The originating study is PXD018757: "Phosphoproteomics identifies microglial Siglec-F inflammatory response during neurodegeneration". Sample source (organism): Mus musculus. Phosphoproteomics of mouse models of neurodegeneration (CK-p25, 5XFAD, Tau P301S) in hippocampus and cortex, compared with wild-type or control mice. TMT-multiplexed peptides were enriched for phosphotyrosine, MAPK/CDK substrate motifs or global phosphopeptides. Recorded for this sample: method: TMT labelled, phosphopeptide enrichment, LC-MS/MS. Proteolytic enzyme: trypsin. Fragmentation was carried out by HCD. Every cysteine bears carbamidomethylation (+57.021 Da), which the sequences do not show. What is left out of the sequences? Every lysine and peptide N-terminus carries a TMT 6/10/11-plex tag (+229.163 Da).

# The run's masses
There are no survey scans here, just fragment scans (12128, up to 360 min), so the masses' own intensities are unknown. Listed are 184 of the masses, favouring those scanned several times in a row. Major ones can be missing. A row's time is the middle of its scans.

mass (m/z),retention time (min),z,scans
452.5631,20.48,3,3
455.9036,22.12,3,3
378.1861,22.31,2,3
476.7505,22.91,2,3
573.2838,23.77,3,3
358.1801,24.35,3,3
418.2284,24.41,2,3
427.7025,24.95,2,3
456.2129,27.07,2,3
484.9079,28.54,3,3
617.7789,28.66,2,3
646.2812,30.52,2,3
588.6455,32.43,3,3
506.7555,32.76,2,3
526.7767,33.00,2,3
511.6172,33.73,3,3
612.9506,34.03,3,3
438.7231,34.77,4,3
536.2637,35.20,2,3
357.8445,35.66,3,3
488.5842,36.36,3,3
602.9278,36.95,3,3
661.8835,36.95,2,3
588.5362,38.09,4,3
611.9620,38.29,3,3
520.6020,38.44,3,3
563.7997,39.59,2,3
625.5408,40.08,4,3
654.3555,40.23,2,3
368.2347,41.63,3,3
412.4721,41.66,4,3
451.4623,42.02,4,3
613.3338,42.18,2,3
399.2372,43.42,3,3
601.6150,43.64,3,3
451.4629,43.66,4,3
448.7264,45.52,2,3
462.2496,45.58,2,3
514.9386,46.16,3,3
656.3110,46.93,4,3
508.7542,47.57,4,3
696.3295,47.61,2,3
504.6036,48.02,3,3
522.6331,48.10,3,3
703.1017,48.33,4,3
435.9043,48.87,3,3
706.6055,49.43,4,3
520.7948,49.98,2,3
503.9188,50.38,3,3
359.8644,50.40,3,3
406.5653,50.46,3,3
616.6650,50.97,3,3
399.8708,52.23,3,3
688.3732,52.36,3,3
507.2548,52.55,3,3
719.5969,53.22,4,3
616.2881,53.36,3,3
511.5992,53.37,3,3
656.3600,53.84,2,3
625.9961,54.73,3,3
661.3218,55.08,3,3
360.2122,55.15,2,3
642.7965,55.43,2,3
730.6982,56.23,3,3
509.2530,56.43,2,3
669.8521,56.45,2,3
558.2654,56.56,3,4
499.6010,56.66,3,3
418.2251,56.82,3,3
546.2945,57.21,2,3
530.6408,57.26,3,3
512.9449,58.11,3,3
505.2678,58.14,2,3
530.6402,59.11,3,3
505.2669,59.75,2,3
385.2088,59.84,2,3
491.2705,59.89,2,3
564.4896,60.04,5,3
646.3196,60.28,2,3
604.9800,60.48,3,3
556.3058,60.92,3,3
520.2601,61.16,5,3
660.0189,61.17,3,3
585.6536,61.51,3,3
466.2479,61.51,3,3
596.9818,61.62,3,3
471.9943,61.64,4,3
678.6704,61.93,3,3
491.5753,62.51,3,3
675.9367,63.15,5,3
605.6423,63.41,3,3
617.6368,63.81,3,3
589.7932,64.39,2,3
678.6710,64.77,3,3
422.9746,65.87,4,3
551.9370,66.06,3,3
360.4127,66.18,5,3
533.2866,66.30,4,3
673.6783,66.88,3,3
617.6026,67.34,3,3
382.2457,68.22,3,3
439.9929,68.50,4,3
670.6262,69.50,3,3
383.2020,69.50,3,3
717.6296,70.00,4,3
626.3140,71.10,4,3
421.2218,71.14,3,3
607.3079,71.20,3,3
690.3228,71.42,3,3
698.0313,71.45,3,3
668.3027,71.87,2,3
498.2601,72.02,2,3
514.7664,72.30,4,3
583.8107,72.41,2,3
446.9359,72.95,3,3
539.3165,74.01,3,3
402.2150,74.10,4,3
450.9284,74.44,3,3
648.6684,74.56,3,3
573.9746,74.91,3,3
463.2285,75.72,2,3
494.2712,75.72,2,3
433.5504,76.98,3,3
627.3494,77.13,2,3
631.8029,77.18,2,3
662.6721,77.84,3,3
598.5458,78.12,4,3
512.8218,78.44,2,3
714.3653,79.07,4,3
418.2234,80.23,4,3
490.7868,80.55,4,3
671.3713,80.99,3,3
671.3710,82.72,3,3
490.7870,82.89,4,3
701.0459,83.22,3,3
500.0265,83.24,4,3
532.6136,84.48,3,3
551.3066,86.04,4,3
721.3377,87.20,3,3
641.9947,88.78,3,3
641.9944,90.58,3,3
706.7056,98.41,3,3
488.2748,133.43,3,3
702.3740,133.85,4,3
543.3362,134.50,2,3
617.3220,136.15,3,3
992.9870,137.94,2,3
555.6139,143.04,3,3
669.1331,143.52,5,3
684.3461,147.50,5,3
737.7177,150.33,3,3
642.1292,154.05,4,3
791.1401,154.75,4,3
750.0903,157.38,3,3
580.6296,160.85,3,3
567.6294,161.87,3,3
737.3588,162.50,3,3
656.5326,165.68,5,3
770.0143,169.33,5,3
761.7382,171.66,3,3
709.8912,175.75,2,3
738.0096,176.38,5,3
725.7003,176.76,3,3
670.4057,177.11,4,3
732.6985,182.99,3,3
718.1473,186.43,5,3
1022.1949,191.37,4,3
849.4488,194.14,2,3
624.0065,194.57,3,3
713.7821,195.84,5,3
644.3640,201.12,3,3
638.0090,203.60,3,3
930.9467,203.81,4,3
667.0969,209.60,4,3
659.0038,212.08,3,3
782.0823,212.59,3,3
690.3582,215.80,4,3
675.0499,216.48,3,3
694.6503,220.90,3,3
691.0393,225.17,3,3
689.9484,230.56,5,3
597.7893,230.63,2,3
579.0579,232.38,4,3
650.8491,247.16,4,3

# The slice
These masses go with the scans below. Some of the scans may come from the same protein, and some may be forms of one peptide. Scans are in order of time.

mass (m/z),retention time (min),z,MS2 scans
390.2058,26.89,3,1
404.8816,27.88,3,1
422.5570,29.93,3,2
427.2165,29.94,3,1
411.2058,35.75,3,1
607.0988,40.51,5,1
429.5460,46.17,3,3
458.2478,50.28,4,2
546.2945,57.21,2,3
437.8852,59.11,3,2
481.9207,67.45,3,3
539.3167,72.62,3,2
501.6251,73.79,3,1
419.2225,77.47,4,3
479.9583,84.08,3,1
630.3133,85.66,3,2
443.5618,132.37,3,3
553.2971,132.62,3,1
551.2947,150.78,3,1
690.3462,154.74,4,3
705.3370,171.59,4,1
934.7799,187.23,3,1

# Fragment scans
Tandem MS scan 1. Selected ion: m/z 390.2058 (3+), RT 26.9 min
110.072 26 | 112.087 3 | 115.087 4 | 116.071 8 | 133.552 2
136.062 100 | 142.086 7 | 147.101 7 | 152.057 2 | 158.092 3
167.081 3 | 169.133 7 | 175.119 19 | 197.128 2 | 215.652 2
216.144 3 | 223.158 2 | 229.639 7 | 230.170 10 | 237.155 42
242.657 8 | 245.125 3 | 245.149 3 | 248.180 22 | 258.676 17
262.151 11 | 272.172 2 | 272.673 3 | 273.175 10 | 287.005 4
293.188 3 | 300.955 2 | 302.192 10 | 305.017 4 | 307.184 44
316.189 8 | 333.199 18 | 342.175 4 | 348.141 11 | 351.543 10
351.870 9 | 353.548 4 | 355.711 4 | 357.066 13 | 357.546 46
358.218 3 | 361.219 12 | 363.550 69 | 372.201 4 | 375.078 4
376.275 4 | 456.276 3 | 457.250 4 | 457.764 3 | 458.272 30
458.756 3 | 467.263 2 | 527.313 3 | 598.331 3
Leading candidate: SRAS[Phospho]PVSR
Assignment confidence: 99%
Source protein: Serine/arginine repetitive matrix protein 2 (Srrm2, Q8BTI8)
What each peak is: 112.087 is immonium R-NH3 | 158.092 is y1-NH3 | 175.119 is y1 | 229.639 is y4++ | 230.170 is tag ion | 237.155 is b2++ | 245.125 is y2-NH3 | 262.151 is y2 | 272.673 is b3++ | 307.184 is b4-H3PO4++ | 355.711 is b5-H3PO4++ | 357.546 is p-H3PO4+++ | 361.219 is y3 | 456.276 is b2-NH3 | 458.272 is y4 | 527.313 is b3-NH3 | 598.331 is y6-H3PO4

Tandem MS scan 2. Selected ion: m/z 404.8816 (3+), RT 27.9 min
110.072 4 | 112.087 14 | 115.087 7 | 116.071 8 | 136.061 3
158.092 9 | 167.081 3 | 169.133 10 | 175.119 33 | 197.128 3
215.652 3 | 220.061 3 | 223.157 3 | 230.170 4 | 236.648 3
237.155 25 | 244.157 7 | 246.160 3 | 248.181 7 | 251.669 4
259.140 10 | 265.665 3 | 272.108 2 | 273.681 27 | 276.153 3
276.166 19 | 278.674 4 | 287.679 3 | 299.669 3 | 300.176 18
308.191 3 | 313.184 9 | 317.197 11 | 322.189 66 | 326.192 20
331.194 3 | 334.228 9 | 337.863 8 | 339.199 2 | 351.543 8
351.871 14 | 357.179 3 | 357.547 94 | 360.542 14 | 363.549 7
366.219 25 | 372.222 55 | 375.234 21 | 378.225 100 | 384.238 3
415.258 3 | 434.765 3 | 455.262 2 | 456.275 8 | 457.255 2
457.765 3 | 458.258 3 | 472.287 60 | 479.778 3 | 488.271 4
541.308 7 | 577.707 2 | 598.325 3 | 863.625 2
Leading candidate: SRTS[Phospho]PVTR
Assignment confidence: 95%
Source protein: Serine/arginine repetitive matrix protein 2 (Srrm2, Q8BTI8)
What each peak is: 112.087 is immonium R-NH3 | 158.092 is y1-NH3 | 169.133 is int(PV-CO) | 175.119 is y1 | 197.128 is int(PV) | 230.170 is tag ion | 236.648 is y4++ | 237.155 is b2++ | 259.140 is y2-NH3 | 276.166 is y2 | 278.674 is b3-H2O++ | 287.679 is b3++ | 322.189 is b4-H3PO4++ | 372.222 is p-H3PO4+++ | 375.234 is y3 | 455.262 is y4-NH3 | 456.275 is b2-NH3 | 472.287 is y4 | 541.308 is y5-H3PO4

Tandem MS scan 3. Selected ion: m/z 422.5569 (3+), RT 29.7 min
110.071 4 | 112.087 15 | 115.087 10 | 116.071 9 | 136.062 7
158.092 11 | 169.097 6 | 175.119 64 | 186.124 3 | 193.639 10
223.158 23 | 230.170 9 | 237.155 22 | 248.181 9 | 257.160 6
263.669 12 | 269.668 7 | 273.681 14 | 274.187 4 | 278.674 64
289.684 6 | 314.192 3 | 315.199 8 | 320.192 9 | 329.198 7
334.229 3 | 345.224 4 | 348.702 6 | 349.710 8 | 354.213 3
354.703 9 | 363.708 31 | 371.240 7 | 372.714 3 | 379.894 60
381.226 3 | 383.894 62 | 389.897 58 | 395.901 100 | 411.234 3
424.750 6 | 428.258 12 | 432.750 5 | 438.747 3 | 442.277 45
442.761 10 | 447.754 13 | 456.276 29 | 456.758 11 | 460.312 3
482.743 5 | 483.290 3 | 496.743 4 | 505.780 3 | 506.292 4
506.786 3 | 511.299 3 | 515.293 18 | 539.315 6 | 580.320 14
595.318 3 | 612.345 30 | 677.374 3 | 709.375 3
Leading candidate: RST[Phospho]PSGPVR
Assignment confidence: 95%
Source protein: RNA binding motif protein, X-linked-like-1 (Rbmxl1, Q91VM5)
What each peak is: 112.087 is immonium R-NH3 | 158.092 is y1-NH3 | 175.119 is y1 | 186.124 is y3++ | 193.639 is b1++ | 230.170 is tag ion | 237.155 is b2++ | 257.160 is y2-NH3 | 274.187 is y2 | 278.674 is b3-H3PO4++ | 354.213 is y3-NH3 | 371.240 is y3 | 389.897 is p-H3PO4+++ | 411.234 is y4-NH3 | 428.258 is y4 | 447.754 is b7-H3PO4++ | 456.276 is b2-NH3 | 496.743 is b7++ | 515.293 is y5 | 595.318 is y6-NH3 | 612.345 is y6

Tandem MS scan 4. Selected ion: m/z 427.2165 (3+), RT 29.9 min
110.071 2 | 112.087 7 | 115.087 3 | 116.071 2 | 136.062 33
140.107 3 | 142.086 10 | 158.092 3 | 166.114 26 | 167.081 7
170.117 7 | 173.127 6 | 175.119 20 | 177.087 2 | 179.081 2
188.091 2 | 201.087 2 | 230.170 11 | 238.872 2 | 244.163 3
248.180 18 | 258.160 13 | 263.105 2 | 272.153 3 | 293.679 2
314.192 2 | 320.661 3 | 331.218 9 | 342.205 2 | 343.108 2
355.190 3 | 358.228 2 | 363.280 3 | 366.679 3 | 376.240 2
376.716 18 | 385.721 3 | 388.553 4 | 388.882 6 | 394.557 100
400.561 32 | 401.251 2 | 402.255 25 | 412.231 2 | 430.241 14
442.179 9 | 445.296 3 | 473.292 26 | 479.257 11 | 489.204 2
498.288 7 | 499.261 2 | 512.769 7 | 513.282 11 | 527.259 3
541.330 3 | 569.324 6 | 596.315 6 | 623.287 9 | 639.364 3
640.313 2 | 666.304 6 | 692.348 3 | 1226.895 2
Leading candidate: TAAPS[Phospho]PDRR
Assignment confidence: 60%
Runners-up: ERAPSPAS[Phospho]R (40%)
Another sequence also explains some of the peaks.
Source protein: Potassium/sodium hyperpolarization-activated cyclic nucleotide-gated channel 2 (Hcn2, O88703), if the peptide is right
What each peak is, assuming the first: 112.087 is immonium R-NH3 | 158.092 is y1-NH3 | 166.114 is y2++ | 175.119 is y1 | 230.170 is tag ion | 272.153 is y4++ | 314.192 is y2-NH3 | 331.218 is b1 | 355.190 is y6-H3PO4++ | 394.557 is p-H3PO4+++ | 402.255 is b2 | 445.296 is a3 | 473.292 is b3 | 639.364 is b5-H3PO4

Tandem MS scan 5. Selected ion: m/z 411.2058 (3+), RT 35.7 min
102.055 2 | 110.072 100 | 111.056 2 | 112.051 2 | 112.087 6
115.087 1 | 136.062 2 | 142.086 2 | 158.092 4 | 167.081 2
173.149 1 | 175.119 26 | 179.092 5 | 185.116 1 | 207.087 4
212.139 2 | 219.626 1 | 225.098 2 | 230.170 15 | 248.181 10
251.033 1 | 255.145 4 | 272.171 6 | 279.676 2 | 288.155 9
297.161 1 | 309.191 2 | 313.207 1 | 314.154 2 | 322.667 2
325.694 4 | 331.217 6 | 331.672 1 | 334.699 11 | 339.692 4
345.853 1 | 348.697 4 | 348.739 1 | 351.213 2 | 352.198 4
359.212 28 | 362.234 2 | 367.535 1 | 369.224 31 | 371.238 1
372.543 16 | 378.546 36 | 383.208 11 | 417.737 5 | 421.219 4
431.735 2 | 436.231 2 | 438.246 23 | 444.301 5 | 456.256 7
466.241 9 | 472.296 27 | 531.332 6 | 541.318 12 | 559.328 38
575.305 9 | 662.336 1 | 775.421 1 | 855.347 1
Leading candidate: ELSHS[Phospho]PPR
Assignment confidence: 98%
Source protein: Serine/arginine repetitive matrix protein 2 (Srrm2, Q8BTI8)
What each peak is: 102.055 is immonium E | 110.072 is immonium H | 112.087 is immonium R-NH3 | 158.092 is y1-NH3 | 175.119 is y1 | 185.116 is y3++ | 219.626 is y4-H3PO4++ | 225.098 is y5+++ | 230.170 is tag ion | 255.145 is y2-NH3 | 272.171 is y2 | 288.155 is y5-H3PO4++ | 331.217 is a1 | 331.672 is y6-H3PO4++ | 339.692 is b4-H2O++ | 348.697 is b4++ | 351.213 is y3-H2O | 352.198 is y3-NH3 | 359.212 is b1 | 369.224 is y3 | 378.546 is p-H3PO4+++ | 383.208 is b5-H3PO4++ | 431.735 is b6-H3PO4++ | 438.246 is y4-H3PO4 | 444.301 is a2 | 472.296 is b2 | 531.332 is a3 | 541.318 is b3-H2O | 559.328 is b3 | 575.305 is y5-H3PO4 | 662.336 is y6-H3PO4 | 775.421 is y7-H3PO4

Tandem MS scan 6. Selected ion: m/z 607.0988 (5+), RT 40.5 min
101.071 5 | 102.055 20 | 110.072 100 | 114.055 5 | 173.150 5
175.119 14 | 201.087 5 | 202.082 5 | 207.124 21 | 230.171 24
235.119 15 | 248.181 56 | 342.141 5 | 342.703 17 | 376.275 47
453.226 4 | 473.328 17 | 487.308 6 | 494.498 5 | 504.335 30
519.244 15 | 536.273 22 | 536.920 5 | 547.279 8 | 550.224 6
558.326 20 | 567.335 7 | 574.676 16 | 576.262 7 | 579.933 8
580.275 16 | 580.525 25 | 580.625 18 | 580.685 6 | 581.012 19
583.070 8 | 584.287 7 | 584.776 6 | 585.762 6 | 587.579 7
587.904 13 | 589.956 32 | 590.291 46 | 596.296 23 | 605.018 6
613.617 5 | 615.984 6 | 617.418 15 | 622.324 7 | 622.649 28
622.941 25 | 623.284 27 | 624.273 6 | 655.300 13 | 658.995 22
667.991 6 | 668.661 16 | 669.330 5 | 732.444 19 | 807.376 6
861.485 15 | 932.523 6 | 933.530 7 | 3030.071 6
Leading candidate: RT[Phospho]QSSGQDGRPQEEPHAEDLQK
Assignment confidence: 50%
Runners-up: RTQS[Phospho]SGQDGRPQEEPHAEDLQK (35%)
The site of the modification is ambiguous.
Source protein: Isoform 2 of Phosphatidylinositol 4-phosphate 5-kinase type-1 gamma (Pip5k1c, O70161-2) (or a close relative)
What each peak is, assuming the first: 101.071 is immonium Q | 102.055 is immonium E | 110.072 is immonium H | 230.171 is tag ion | 342.703 is b4-H3PO4++ | 376.275 is y1 | 487.308 is y2-NH3 | 504.335 is y2 | 536.273 is b8-H3PO4++ | 550.224 is int(PHAED) | 617.418 is y3 | 732.444 is y4 | 861.485 is y5 | 932.523 is y6

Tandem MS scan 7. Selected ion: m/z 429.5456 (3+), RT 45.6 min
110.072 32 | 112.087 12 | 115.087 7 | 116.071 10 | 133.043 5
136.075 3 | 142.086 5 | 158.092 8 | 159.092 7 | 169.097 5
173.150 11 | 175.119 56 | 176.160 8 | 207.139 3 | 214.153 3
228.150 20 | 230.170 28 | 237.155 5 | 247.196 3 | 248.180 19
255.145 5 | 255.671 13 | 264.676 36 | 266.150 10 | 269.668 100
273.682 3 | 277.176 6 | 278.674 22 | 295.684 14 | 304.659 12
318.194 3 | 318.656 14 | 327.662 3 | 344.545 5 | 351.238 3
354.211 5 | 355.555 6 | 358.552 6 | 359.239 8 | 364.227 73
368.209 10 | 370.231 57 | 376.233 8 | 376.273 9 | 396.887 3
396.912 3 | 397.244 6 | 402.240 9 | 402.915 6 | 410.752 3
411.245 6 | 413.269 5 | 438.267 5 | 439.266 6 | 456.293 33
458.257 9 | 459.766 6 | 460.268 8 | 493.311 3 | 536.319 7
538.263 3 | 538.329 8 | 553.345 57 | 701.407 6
Leading candidate: S[Phospho]RT[Phospho]PPAIR
Assignment confidence: 99%
Source protein: Serine/arginine repetitive matrix protein 2 (Srrm2, Q8BTI8)
What each peak is: 112.087 is immonium R-NH3 | 158.092 is y1-NH3 | 175.119 is y1 | 228.150 is b2-H3PO4++ | 230.170 is tag ion | 266.150 is int(PPA) | 277.176 is y5++ | 318.656 is b3-H3PO4++ | 359.239 is y3 | 396.887 is p-H3PO4+++ | 439.266 is y4-NH3 | 456.293 is y4 | 536.319 is y5-NH3 | 553.345 is y5

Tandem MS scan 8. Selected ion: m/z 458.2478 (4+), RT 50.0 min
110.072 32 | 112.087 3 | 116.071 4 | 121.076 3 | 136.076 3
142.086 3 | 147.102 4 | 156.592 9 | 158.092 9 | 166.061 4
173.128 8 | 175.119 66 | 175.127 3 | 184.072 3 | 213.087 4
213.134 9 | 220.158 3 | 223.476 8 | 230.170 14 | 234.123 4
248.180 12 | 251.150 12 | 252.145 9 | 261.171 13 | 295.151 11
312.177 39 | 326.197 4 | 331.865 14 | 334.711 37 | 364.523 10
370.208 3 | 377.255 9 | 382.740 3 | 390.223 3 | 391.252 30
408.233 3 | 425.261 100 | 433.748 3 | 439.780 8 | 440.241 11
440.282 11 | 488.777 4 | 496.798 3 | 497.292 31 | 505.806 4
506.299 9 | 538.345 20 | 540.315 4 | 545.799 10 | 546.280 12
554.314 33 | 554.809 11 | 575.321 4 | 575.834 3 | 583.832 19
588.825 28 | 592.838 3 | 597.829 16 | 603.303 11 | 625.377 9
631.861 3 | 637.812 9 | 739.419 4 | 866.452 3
Leading candidate: RRGS[Phospho]LPDNSILHR
Assignment confidence: 99%
Source protein: Isoform 2 of Sorbin and SH3 domain-containing protein 2 (Sorbs2, Q3UTJ2-2) (or a close relative)
What each peak is: 110.072 is immonium H | 112.087 is immonium R-NH3 | 156.592 is y2++ | 158.092 is y1-NH3 | 175.119 is y1 | 213.087 is int(PD) | 213.134 is y3++ | 230.170 is tag ion | 251.150 is int(LH) | 295.151 is y2-NH3 | 312.177 is y2 | 334.711 is b4-H3PO4++ | 364.523 is b7+++ | 391.252 is b5-H3PO4++ | 408.233 is y3-NH3 | 425.261 is y3 | 433.748 is p-H3PO4++++ | 439.780 is b6-H3PO4++ | 440.241 is b5++ | 497.292 is b7-H3PO4++ | 538.345 is y4 | 546.280 is b7++ | 554.314 is b8-H3PO4++ | 597.829 is b9-H3PO4++ | 603.303 is b8++ | 625.377 is y5 | 637.812 is b9-H2O++ | 739.419 is y6

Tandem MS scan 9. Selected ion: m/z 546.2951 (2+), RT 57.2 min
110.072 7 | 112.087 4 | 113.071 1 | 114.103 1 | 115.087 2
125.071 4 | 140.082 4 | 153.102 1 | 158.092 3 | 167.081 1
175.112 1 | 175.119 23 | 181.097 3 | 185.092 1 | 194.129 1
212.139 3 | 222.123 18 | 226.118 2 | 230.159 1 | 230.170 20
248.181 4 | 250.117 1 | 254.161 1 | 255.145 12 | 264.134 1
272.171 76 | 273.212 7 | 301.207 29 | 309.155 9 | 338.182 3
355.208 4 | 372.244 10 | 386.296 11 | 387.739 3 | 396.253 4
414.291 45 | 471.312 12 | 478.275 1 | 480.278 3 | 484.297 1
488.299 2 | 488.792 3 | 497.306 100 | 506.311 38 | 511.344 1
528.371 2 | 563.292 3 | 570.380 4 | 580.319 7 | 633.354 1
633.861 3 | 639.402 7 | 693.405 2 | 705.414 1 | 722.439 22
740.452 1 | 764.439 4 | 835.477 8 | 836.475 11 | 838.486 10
Leading candidate: ALPQT[Phospho]PR
Assignment confidence: 99%
Source protein: Serine/arginine repetitive matrix protein 2 (Srrm2, Q8BTI8)
What each peak is: 112.087 is immonium R-NH3 | 158.092 is y1-NH3 | 175.119 is y1 | 226.118 is int(PQ) | 230.170 is tag ion | 254.161 is y2-H2O | 255.145 is y2-NH3 | 272.171 is y2 | 273.212 is a1 | 301.207 is b1 | 355.208 is y3-H3PO4 | 386.296 is a2 | 414.291 is b2 | 497.306 is p-H3PO4++ | 511.344 is b3 | 580.319 is y5-H3PO4 | 639.402 is b4 | 693.405 is y6-H3PO4 | 722.439 is b5-H3PO4

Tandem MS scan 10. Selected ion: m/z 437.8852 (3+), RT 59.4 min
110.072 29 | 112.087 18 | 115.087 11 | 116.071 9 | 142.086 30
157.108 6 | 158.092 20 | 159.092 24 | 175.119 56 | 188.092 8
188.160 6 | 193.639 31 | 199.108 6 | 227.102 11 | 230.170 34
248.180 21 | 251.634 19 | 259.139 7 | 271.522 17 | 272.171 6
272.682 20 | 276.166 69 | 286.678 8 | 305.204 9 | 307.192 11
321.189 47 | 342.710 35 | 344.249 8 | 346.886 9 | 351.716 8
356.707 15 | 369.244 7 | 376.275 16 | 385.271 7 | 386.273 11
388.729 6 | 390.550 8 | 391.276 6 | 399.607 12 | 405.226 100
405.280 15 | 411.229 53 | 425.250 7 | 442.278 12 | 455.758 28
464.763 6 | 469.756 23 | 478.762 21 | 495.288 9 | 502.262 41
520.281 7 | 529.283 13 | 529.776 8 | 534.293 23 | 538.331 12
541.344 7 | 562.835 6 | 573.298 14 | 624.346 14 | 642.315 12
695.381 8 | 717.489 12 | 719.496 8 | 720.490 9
Leading candidate: RWS[Phospho]APETR
Assignment confidence: 98%
Source protein: Ataxin-1 (Atxn1, P54254)
What each peak is: 112.087 is immonium R-NH3 | 157.108 is y1-H2O | 158.092 is y1-NH3 | 159.092 is immonium W | 175.119 is y1 | 193.639 is b1++ | 199.108 is int(PE-CO) | 227.102 is int(PE) | 230.170 is tag ion | 251.634 is y4++ | 259.139 is y2-NH3 | 276.166 is y2 | 286.678 is b2++ | 321.189 is b3-H3PO4++ | 356.707 is b4-H3PO4++ | 386.273 is b1 | 405.226 is p-H3PO4+++ | 469.756 is b6-H3PO4++ | 502.262 is y4 | 520.281 is b7-H3PO4++ | 573.298 is y5 | 642.315 is y6-H3PO4

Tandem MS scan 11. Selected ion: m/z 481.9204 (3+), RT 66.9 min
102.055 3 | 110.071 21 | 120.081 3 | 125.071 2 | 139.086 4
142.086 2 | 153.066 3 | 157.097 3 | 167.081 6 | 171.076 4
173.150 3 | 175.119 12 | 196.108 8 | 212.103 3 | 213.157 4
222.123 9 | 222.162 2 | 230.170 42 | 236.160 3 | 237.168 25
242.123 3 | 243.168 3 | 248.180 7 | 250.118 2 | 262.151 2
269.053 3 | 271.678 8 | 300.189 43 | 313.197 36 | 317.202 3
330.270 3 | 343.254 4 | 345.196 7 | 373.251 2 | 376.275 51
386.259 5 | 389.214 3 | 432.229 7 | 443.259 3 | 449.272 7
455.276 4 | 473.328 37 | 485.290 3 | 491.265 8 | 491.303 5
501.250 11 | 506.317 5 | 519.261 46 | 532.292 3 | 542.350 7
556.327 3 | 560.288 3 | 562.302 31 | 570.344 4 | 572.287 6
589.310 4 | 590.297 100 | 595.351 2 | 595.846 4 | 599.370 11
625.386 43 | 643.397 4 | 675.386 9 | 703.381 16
Leading candidate: SSSAS[Phospho]PELK
Assignment confidence: 85%
Source protein: Serine/arginine repetitive matrix protein 2 (Srrm2, Q8BTI8)
What each peak is: 102.055 is immonium E | 230.170 is tag ion | 317.202 is b1 | 376.275 is y1 | 491.265 is b3 | 562.302 is b4

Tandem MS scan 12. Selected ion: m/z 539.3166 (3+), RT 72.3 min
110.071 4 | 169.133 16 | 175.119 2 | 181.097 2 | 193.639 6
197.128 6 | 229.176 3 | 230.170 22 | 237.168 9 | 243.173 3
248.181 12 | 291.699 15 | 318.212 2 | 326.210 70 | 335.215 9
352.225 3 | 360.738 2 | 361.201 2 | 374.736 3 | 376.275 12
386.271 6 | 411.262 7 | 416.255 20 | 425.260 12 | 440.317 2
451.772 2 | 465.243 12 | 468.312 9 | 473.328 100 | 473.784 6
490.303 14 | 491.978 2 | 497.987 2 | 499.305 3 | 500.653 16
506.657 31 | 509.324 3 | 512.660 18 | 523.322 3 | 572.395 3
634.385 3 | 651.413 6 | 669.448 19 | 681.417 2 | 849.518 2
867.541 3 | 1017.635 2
Leading candidate: RVPS[Phospho]PTPVPK
Assignment confidence: 99%
Source protein: Serine/arginine repetitive matrix protein 2 (Srrm2, Q8BTI8)
What each peak is: 169.133 is int(VP-CO) | 193.639 is b1++ | 197.128 is int(VP) | 230.170 is tag ion | 237.168 is y2++ | 243.173 is b2++ | 291.699 is b3++ | 326.210 is b4-H3PO4++ | 374.736 is b5-H3PO4++ | 376.275 is y1 | 386.271 is b1 | 425.260 is b6-H3PO4++ | 465.243 is b6-H2O++ | 468.312 is b2-NH3 | 473.328 is y2 | 473.784 is b7-H3PO4++ | 506.657 is p-H3PO4+++ | 523.322 is b8-H3PO4++ | 572.395 is y3 | 651.413 is b4-H3PO4 | 669.448 is y4 | 849.518 is b6-H3PO4 | 867.541 is y6

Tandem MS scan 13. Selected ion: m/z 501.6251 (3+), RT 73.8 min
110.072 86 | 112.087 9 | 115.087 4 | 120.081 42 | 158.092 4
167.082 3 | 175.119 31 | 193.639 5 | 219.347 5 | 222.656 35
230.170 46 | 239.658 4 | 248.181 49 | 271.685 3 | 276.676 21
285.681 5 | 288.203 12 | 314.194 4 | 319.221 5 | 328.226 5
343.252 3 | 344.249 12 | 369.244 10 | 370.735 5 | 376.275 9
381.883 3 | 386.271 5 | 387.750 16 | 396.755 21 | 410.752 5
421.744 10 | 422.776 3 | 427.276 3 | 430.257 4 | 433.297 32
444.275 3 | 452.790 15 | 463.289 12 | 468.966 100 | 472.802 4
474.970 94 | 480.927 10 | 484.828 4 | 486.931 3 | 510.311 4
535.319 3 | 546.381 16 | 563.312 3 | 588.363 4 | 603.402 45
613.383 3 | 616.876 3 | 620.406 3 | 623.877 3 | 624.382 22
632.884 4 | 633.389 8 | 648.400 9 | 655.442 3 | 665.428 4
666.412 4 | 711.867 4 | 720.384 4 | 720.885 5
Leading candidate: RPS[Phospho]LHGLGK
Assignment confidence: 99%
Source protein: Kinase non-catalytic C-lobe domain-containing protein 1 (Kndc1, Q0KK55)
What each peak is: 110.072 is immonium H | 112.087 is immonium R-NH3 | 193.639 is b1++ | 230.170 is tag ion | 276.676 is b3-H3PO4++ | 370.735 is y5++ | 376.275 is y1 | 386.271 is b1 | 427.276 is y6++ | 430.257 is b6-H3PO4++ | 433.297 is y2 | 468.966 is p-H3PO4+++ | 510.311 is y8-H3PO4++ | 546.381 is y3 | 603.402 is y4 | 665.428 is b4-H3PO4

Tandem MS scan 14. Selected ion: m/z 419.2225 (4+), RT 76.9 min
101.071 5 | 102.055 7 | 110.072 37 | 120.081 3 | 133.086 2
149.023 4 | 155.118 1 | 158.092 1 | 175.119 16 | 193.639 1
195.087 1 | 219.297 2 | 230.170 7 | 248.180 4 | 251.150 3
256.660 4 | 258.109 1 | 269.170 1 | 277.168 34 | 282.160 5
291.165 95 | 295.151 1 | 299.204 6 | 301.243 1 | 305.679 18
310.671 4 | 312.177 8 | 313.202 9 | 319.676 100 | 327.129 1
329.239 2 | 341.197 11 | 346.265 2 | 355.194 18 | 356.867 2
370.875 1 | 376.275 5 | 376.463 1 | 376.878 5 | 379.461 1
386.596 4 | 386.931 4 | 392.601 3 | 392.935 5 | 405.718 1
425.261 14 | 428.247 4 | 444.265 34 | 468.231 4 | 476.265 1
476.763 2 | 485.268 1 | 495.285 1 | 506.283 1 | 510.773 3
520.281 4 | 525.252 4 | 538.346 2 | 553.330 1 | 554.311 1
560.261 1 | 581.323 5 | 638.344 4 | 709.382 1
Against scan 8, this peptide measures about 156.10 Da lighter. The peaks in common include scan 8's y1, y2, y3 and y4. Shifted by that mass, divided by the ion's charge: that scan's b7++ to 468.231 (b6++ here), b8++ to 525.252 (b7++ here).
Leading candidate: RGS[Phospho]LPDNSILHR
Assignment confidence: 98%
Source protein: Isoform 2 of Sorbin and SH3 domain-containing protein 2 (Sorbs2, Q3UTJ2-2) (or a close relative)
What each peak is: 110.072 is immonium H | 158.092 is y1-NH3 | 175.119 is y1 | 193.639 is b1++ | 230.170 is tag ion | 256.660 is b3-H3PO4++ | 295.151 is y2-NH3 | 312.177 is y2 | 313.202 is b4-H3PO4++ | 425.261 is y3 | 468.231 is b6++ | 476.265 is b7-H3PO4++ | 476.763 is b7-H3PO4++ iso1 | 525.252 is b7++ | 538.346 is y4

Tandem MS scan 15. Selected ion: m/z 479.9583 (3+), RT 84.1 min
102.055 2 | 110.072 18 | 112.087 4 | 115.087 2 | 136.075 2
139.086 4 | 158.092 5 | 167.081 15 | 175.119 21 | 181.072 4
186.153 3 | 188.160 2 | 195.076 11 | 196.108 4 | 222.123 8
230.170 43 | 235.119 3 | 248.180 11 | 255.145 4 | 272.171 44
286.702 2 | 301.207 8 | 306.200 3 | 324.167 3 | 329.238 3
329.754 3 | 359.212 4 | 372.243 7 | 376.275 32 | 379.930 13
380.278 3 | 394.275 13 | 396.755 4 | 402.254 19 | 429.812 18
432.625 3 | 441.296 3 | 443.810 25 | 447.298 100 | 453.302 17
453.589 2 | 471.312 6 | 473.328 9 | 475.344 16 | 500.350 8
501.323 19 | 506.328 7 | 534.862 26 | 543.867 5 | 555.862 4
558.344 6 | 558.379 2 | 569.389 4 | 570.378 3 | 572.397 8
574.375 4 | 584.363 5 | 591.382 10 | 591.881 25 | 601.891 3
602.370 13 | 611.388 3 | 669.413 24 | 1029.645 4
Leading candidate: VKTVIS[Phospho]PR
Assignment confidence: 99%
Source protein: Serine/arginine repetitive matrix protein 2 (Srrm2, Q8BTI8)
What each peak is: 112.087 is immonium R-NH3 | 158.092 is y1-NH3 | 175.119 is y1 | 230.170 is tag ion | 255.145 is y2-NH3 | 272.171 is y2 | 329.238 is b1 | 394.275 is b3++ | 443.810 is b4++ | 447.298 is p-H3PO4+++ | 500.350 is b5++ | 506.328 is y7-H3PO4++ | 534.862 is b6-H3PO4++ | 558.379 is int(KTV)

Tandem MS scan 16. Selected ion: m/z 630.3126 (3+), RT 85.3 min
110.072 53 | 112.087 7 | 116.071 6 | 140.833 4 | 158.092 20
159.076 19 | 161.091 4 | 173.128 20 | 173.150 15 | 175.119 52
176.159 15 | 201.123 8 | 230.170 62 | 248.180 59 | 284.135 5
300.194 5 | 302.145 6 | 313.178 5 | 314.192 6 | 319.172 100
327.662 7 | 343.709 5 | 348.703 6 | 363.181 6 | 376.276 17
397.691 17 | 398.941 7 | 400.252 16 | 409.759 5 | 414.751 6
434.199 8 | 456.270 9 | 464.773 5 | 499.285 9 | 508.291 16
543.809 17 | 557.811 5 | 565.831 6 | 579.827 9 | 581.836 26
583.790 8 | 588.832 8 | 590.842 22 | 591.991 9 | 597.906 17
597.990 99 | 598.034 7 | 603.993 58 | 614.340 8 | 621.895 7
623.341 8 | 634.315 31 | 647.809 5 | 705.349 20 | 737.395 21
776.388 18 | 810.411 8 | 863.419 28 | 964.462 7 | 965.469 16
Leading candidate: S[Phospho]RTASLTSAASIDGSR
Assignment confidence: 45%
Runners-up: SRT[Phospho]ASLTSAASIDGSR (40%)
The site of the modification is ambiguous.
Source protein: Protein NDRG2 (Ndrg2, Q9QYG0)
What each peak is, assuming the first: 112.087 is immonium R-NH3 | 158.092 is y1-NH3 | 175.119 is y1 | 230.170 is tag ion | 302.145 is y3-NH3 | 314.192 is b4-H3PO4++ | 319.172 is y3 | 327.662 is b3++ | 363.181 is b4++ | 397.691 is b5-H2O++ | 434.199 is y4 | 464.773 is b7-H3PO4++ | 508.291 is b8-H3PO4++ | 543.809 is b9-H3PO4++ | 583.790 is b9-H2O++ | 634.315 is y6 | 705.349 is y7 | 776.388 is y8 | 863.419 is y9 | 964.462 is y10

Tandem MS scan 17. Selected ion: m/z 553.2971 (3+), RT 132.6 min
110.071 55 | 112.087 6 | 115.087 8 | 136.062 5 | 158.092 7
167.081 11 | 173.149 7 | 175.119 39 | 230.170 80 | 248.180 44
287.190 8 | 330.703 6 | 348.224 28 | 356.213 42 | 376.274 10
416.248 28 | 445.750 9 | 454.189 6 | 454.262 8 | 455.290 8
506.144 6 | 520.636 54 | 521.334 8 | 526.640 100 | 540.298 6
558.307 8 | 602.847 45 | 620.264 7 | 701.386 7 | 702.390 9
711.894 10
Leading candidate: GS[Phospho]PSLPDKYR
Assignment confidence: 99%
Source protein: Dedicator of cytokinesis protein 3 (Dock3, Q8CIQ7)
What each peak is: 112.087 is immonium R-NH3 | 158.092 is y1-NH3 | 175.119 is y1 | 230.170 is tag ion | 287.190 is b1 | 348.224 is y3++ | 356.213 is b2-H3PO4 | 445.750 is y5-NH3++ | 454.189 is b2 | 454.262 is y5++ | 520.636 is p-H3PO4+++ | 540.298 is b4-H3PO4 | 602.847 is y8++ | 620.264 is b4-H2O

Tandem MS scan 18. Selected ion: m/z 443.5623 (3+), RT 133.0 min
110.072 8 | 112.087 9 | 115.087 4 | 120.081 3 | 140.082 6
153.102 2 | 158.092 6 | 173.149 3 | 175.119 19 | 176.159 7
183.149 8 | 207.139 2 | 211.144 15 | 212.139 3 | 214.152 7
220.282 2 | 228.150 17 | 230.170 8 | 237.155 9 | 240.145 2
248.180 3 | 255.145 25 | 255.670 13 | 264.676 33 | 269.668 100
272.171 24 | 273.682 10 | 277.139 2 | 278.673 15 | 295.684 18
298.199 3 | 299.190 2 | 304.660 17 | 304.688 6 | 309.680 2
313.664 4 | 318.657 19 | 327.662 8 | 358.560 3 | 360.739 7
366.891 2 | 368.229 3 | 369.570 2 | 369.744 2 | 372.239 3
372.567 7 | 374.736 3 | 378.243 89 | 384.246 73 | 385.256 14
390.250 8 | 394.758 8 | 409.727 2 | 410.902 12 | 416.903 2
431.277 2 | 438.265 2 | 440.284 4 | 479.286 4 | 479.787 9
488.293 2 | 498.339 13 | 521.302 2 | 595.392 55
Leading candidate: S[Phospho]RT[Phospho]PLLPR
Assignment confidence: 99%
Source protein: Serine/arginine repetitive matrix protein 2 (Srrm2, Q8BTI8)
What each peak is: 112.087 is immonium R-NH3 | 158.092 is y1-NH3 | 175.119 is y1 | 228.150 is b2-H3PO4++ | 230.170 is tag ion | 255.145 is y2-NH3 | 272.171 is y2 | 277.139 is b2++ | 298.199 is y5++ | 318.657 is b3-H3PO4++ | 368.229 is y3-NH3 | 385.256 is y3 | 410.902 is p-H3PO4+++ | 498.339 is y4 | 595.392 is y5

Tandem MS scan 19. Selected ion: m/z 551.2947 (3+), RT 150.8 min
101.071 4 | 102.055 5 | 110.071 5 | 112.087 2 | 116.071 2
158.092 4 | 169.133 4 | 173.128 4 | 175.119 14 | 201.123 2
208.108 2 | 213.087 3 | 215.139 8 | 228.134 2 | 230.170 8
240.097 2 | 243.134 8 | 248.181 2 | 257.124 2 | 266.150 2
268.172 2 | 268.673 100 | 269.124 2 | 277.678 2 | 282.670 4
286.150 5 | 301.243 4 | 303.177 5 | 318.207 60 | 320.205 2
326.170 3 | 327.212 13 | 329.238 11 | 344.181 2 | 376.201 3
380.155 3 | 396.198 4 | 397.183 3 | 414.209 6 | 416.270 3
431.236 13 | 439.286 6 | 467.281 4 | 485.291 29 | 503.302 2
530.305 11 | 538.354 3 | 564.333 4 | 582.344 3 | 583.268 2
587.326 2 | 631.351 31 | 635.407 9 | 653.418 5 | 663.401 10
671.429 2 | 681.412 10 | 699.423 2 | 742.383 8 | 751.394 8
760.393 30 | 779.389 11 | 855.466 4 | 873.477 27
Leading candidate: VSS[Phospho]PVLETVQQR
Assignment confidence: 98%
Source protein: Serine/arginine repetitive matrix protein 2 (Srrm2, Q8BTI8)
What each peak is: 101.071 is immonium Q | 102.055 is immonium E | 112.087 is immonium R-NH3 | 158.092 is y1-NH3 | 173.128 is int(TV-CO) | 175.119 is y1 | 201.123 is int(TV) | 215.139 is int(LE-CO) | 228.134 is int(VQ) | 230.170 is tag ion | 243.134 is int(LE) | 257.124 is int(QQ) | 286.150 is y2-NH3 | 301.243 is a1 | 303.177 is y2 | 326.170 is int(LET-H2O) | 329.238 is b1 | 344.181 is int(LET) | 414.209 is y3-NH3 | 416.270 is b2 | 431.236 is y3 | 485.291 is b3-H3PO4 | 530.305 is y4 | 582.344 is b4-H3PO4 | 583.268 is b3 | 631.351 is y5 | 681.412 is b5-H3PO4 | 742.383 is y6-H2O | 751.394 is a5 | 760.393 is y6 | 779.389 is b5 | 855.466 is y7-H2O | 873.477 is y7

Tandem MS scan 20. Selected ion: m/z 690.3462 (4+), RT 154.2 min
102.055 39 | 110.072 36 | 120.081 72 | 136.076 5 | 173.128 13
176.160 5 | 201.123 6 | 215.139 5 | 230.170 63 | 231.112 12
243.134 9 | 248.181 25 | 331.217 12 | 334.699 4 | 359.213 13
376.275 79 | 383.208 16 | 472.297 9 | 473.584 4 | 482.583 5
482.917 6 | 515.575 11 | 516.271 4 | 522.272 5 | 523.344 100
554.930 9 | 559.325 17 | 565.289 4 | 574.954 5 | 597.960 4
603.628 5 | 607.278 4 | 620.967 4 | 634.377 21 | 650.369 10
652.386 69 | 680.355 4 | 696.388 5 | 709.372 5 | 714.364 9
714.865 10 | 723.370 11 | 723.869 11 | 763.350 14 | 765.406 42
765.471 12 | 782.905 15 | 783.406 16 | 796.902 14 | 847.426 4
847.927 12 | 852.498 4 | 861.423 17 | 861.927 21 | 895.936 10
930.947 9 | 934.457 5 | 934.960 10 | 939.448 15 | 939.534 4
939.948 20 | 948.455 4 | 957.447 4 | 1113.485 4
Relative to scan 5, the neutral mass is about 1526.76 Da heavier. The peaks in common include scan 5's b1, b2 and b3.
Leading candidate: ELSHS[Phospho]PPRENSFESSLEFK
Assignment confidence: 95%
Source protein: Serine/arginine repetitive matrix protein 2 (Srrm2, Q8BTI8)
What each peak is: 102.055 is immonium E | 110.072 is immonium H | 120.081 is immonium F | 173.128 is int(LS-CO) | 201.123 is int(LS) | 215.139 is int(LE-CO) | 230.170 is tag ion | 243.134 is int(LE) | 331.217 is a1 | 359.213 is b1 | 376.275 is y1 | 383.208 is b5-H3PO4++ | 472.297 is b2 | 523.344 is y2 | 559.325 is b3 | 607.278 is b13+++ | 634.377 is y3-H2O | 652.386 is y3 | 696.388 is b4 | 723.370 is b11-H3PO4++ | 723.869 is b11-H3PO4++ iso1 | 763.350 is b11-H2O++ | 765.406 is b5-H3PO4 | 765.471 is y4 | 796.902 is b12-H3PO4++ | 852.498 is y5 | 861.423 is b13-H3PO4++ | 861.927 is b13-H3PO4++ iso1 | 939.534 is y6 | 948.455 is b15-H3PO4++

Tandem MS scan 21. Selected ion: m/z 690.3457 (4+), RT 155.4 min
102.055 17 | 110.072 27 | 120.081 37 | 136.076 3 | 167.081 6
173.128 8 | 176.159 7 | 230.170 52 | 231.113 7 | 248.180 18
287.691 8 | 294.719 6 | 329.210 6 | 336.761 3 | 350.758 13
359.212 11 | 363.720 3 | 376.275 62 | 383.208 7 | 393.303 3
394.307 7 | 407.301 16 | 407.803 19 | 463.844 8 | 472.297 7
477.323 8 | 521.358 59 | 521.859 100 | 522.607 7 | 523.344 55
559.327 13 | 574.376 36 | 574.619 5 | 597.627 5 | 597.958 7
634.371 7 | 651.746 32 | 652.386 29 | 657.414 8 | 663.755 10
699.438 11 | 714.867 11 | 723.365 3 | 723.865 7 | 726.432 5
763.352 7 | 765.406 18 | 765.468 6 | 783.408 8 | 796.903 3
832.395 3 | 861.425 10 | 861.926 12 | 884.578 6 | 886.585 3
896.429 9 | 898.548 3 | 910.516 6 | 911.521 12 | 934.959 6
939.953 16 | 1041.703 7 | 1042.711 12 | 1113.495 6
Same precursor as scan 20. Shared peaks include scan 20's b1, b2, b3, y1, y2, y3 and y4.
Leading candidate: ELSHS[Phospho]PPRENSFESSLEFK
Assignment confidence: 95%
Source protein: Serine/arginine repetitive matrix protein 2 (Srrm2, Q8BTI8)
What each peak is: 102.055 is immonium E | 110.072 is immonium H | 120.081 is immonium F | 230.170 is tag ion | 359.212 is b1 | 376.275 is y1 | 383.208 is b5-H3PO4++ | 472.297 is b2 | 523.344 is y2 | 559.327 is b3 | 634.371 is y3-H2O | 652.386 is y3 | 723.365 is b11-H3PO4++ | 763.352 is b11-H2O++ | 765.406 is b5-H3PO4 | 765.468 is y4 | 796.903 is b12-H3PO4++ | 861.425 is b13-H3PO4++ | 861.926 is b13-H3PO4++ iso1

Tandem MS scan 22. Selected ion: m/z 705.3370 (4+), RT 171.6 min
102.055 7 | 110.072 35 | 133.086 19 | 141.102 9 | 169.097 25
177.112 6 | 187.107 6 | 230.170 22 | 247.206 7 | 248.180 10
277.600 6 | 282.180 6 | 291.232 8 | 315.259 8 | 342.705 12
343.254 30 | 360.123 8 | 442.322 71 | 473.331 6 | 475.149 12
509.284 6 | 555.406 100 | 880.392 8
Leading candidate: LVLPM[Oxidation]DDSEPALNSLDDTRHS[Phospho]PA
Assignment confidence: 50%
Source protein: Sodium/hydrogen exchanger 6 (Slc9a6, A1L3P4), if the peptide is right
What each peak is: 102.055 is immonium E | 110.072 is immonium H | 169.097 is y2-H2O | 187.107 is y2 | 230.170 is tag ion | 282.180 is int(PAL) | 315.259 is a1 | 343.254 is b1 | 360.123 is int(PM[Oxidation]D) | 442.322 is b2 | 475.149 is int(PM[Oxidation]DD) | 555.406 is b3 | 880.392 is y8-H3PO4

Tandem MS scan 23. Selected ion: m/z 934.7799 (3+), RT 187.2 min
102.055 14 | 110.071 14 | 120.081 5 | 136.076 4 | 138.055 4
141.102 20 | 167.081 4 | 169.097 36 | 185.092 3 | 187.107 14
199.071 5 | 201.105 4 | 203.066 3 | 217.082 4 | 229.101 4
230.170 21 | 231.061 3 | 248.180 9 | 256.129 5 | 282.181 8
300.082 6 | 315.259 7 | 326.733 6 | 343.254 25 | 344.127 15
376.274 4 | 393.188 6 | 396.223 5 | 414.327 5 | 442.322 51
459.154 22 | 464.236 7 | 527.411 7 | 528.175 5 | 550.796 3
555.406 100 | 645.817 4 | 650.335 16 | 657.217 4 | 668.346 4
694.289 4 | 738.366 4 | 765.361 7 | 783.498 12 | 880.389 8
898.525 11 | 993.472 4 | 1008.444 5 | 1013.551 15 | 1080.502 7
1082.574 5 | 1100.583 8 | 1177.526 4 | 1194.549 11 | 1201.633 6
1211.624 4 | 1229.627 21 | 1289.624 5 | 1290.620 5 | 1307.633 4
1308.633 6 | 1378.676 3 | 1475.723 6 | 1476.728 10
Leading candidate: LVLPMDDSEPALNSLDDTRHS[Phospho]PA
Assignment confidence: 90%
Runners-up: LVLPMDDSEPALNSLDDT[Phospho]RHSPA (5%)
The site of the modification is ambiguous.
Source protein: Sodium/hydrogen exchanger 6 (Slc9a6, A1L3P4)
What each peak is, assuming the first: 102.055 is immonium E | 110.071 is immonium H | 169.097 is y2-H2O | 187.107 is y2 | 199.071 is int(SE-H2O) | 201.105 is int(PM-CO) | 203.066 is int(DS) | 217.082 is int(SE) | 229.101 is int(PM) | 230.170 is tag ion | 231.061 is int(DD) | 256.129 is y3-H3PO4 | 282.181 is int(PAL) | 315.259 is a1 | 343.254 is b1 | 344.127 is int(PMD) | 393.188 is y4-H3PO4 | 396.223 is int(PALN) | 414.327 is a2 | 442.322 is b2 | 459.154 is int(PMDD) | 527.411 is a3 | 555.406 is b3 | 650.335 is y6-H3PO4 | 738.366 is y14-H3PO4++ | 765.361 is y7-H3PO4 | 783.498 is b5 | 880.389 is y8-H3PO4 | 898.525 is b6 | 993.472 is y9-H3PO4 | 1013.551 is b7 | 1080.502 is y10-H3PO4 | 1082.574 is b8-H2O | 1100.583 is b8 | 1194.549 is y11-H3PO4 | 1201.633 is a9 | 1211.624 is b9-H2O | 1229.627 is b9 | 1307.633 is y12-H3PO4 | 1308.633 is y12-H3PO4 iso1 | 1378.676 is y13-H3PO4 | 1475.723 is y14-H3PO4 | 1476.728 is y14-H3PO4 iso1

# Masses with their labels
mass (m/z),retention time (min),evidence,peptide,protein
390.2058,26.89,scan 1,SRAS[Phospho]PVSR,Srrm2
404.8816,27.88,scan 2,SRTS[Phospho]PVTR,Srrm2
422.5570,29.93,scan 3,RST[Phospho]PSGPVR,Rbmxl1
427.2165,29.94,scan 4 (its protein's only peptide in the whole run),TAAPS[Phospho]PDRR (uncertain),"Hcn2, if the peptide is right (rests on one peptide)"
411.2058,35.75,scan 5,ELSHS[Phospho]PPR,Srrm2
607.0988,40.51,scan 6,RT[Phospho]QSSGQDGRPQEEPHAEDLQK (site uncertain),Pip5k1c (or a close relative)
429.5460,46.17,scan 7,S[Phospho]RT[Phospho]PPAIR,Srrm2
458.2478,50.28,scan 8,RRGS[Phospho]LPDNSILHR,Sorbs2 (or a close relative)
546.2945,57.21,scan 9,ALPQT[Phospho]PR,Srrm2
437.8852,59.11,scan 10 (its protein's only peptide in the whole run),RWS[Phospho]APETR,Atxn1 (rests on one peptide)
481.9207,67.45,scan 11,SSSAS[Phospho]PELK,Srrm2
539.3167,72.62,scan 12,RVPS[Phospho]PTPVPK,Srrm2
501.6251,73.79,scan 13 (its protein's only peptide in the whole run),RPS[Phospho]LHGLGK,Kndc1 (rests on one peptide)
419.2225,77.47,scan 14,RGS[Phospho]LPDNSILHR,Sorbs2 (or a close relative)
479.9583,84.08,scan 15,VKTVIS[Phospho]PR,Srrm2
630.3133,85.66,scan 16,S[Phospho]RTASLTSAASIDGSR (site uncertain),Ndrg2
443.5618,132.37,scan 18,S[Phospho]RT[Phospho]PLLPR,Srrm2
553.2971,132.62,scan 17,GS[Phospho]PSLPDKYR,Dock3
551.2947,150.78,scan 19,VSS[Phospho]PVLETVQQR,Srrm2
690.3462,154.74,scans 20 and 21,ELSHS[Phospho]PPRENSFESSLEFK,Srrm2
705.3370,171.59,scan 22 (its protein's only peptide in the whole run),LVLPM[Oxidation]DDSEPALNSLDDTRHS[Phospho]PA (uncertain),"Slc9a6, if the peptide is right (rests on one peptide)"
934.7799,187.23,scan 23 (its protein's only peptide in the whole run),LVLPMDDSEPALNSLDDTRHS[Phospho]PA (site uncertain),Slc9a6 (rests on one peptide)

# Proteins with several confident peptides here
- Scans 1, 2, 5, 7, 9, 11, 12, 15, 18, 19, 20 and 21: 11 peptides of Serine/arginine repetitive matrix protein 2 (Srrm2, Q8BTI8). These scans cover residues 893-900, 1274-1292, 1358-1369, 1376-1384, 1444-1450, 1866-1873, 1924-1931, 1972-1979, 1984-1991 and 2532-2541 of its 2703 residues.
- Scans 8 and 14: 2 peptides of Isoform 2 of Sorbin and SH3 domain-containing protein 2 (Sorbs2, Q3UTJ2-2). These scans cover residues 941-953 of its 1295 residues. Each could also come from a close relative.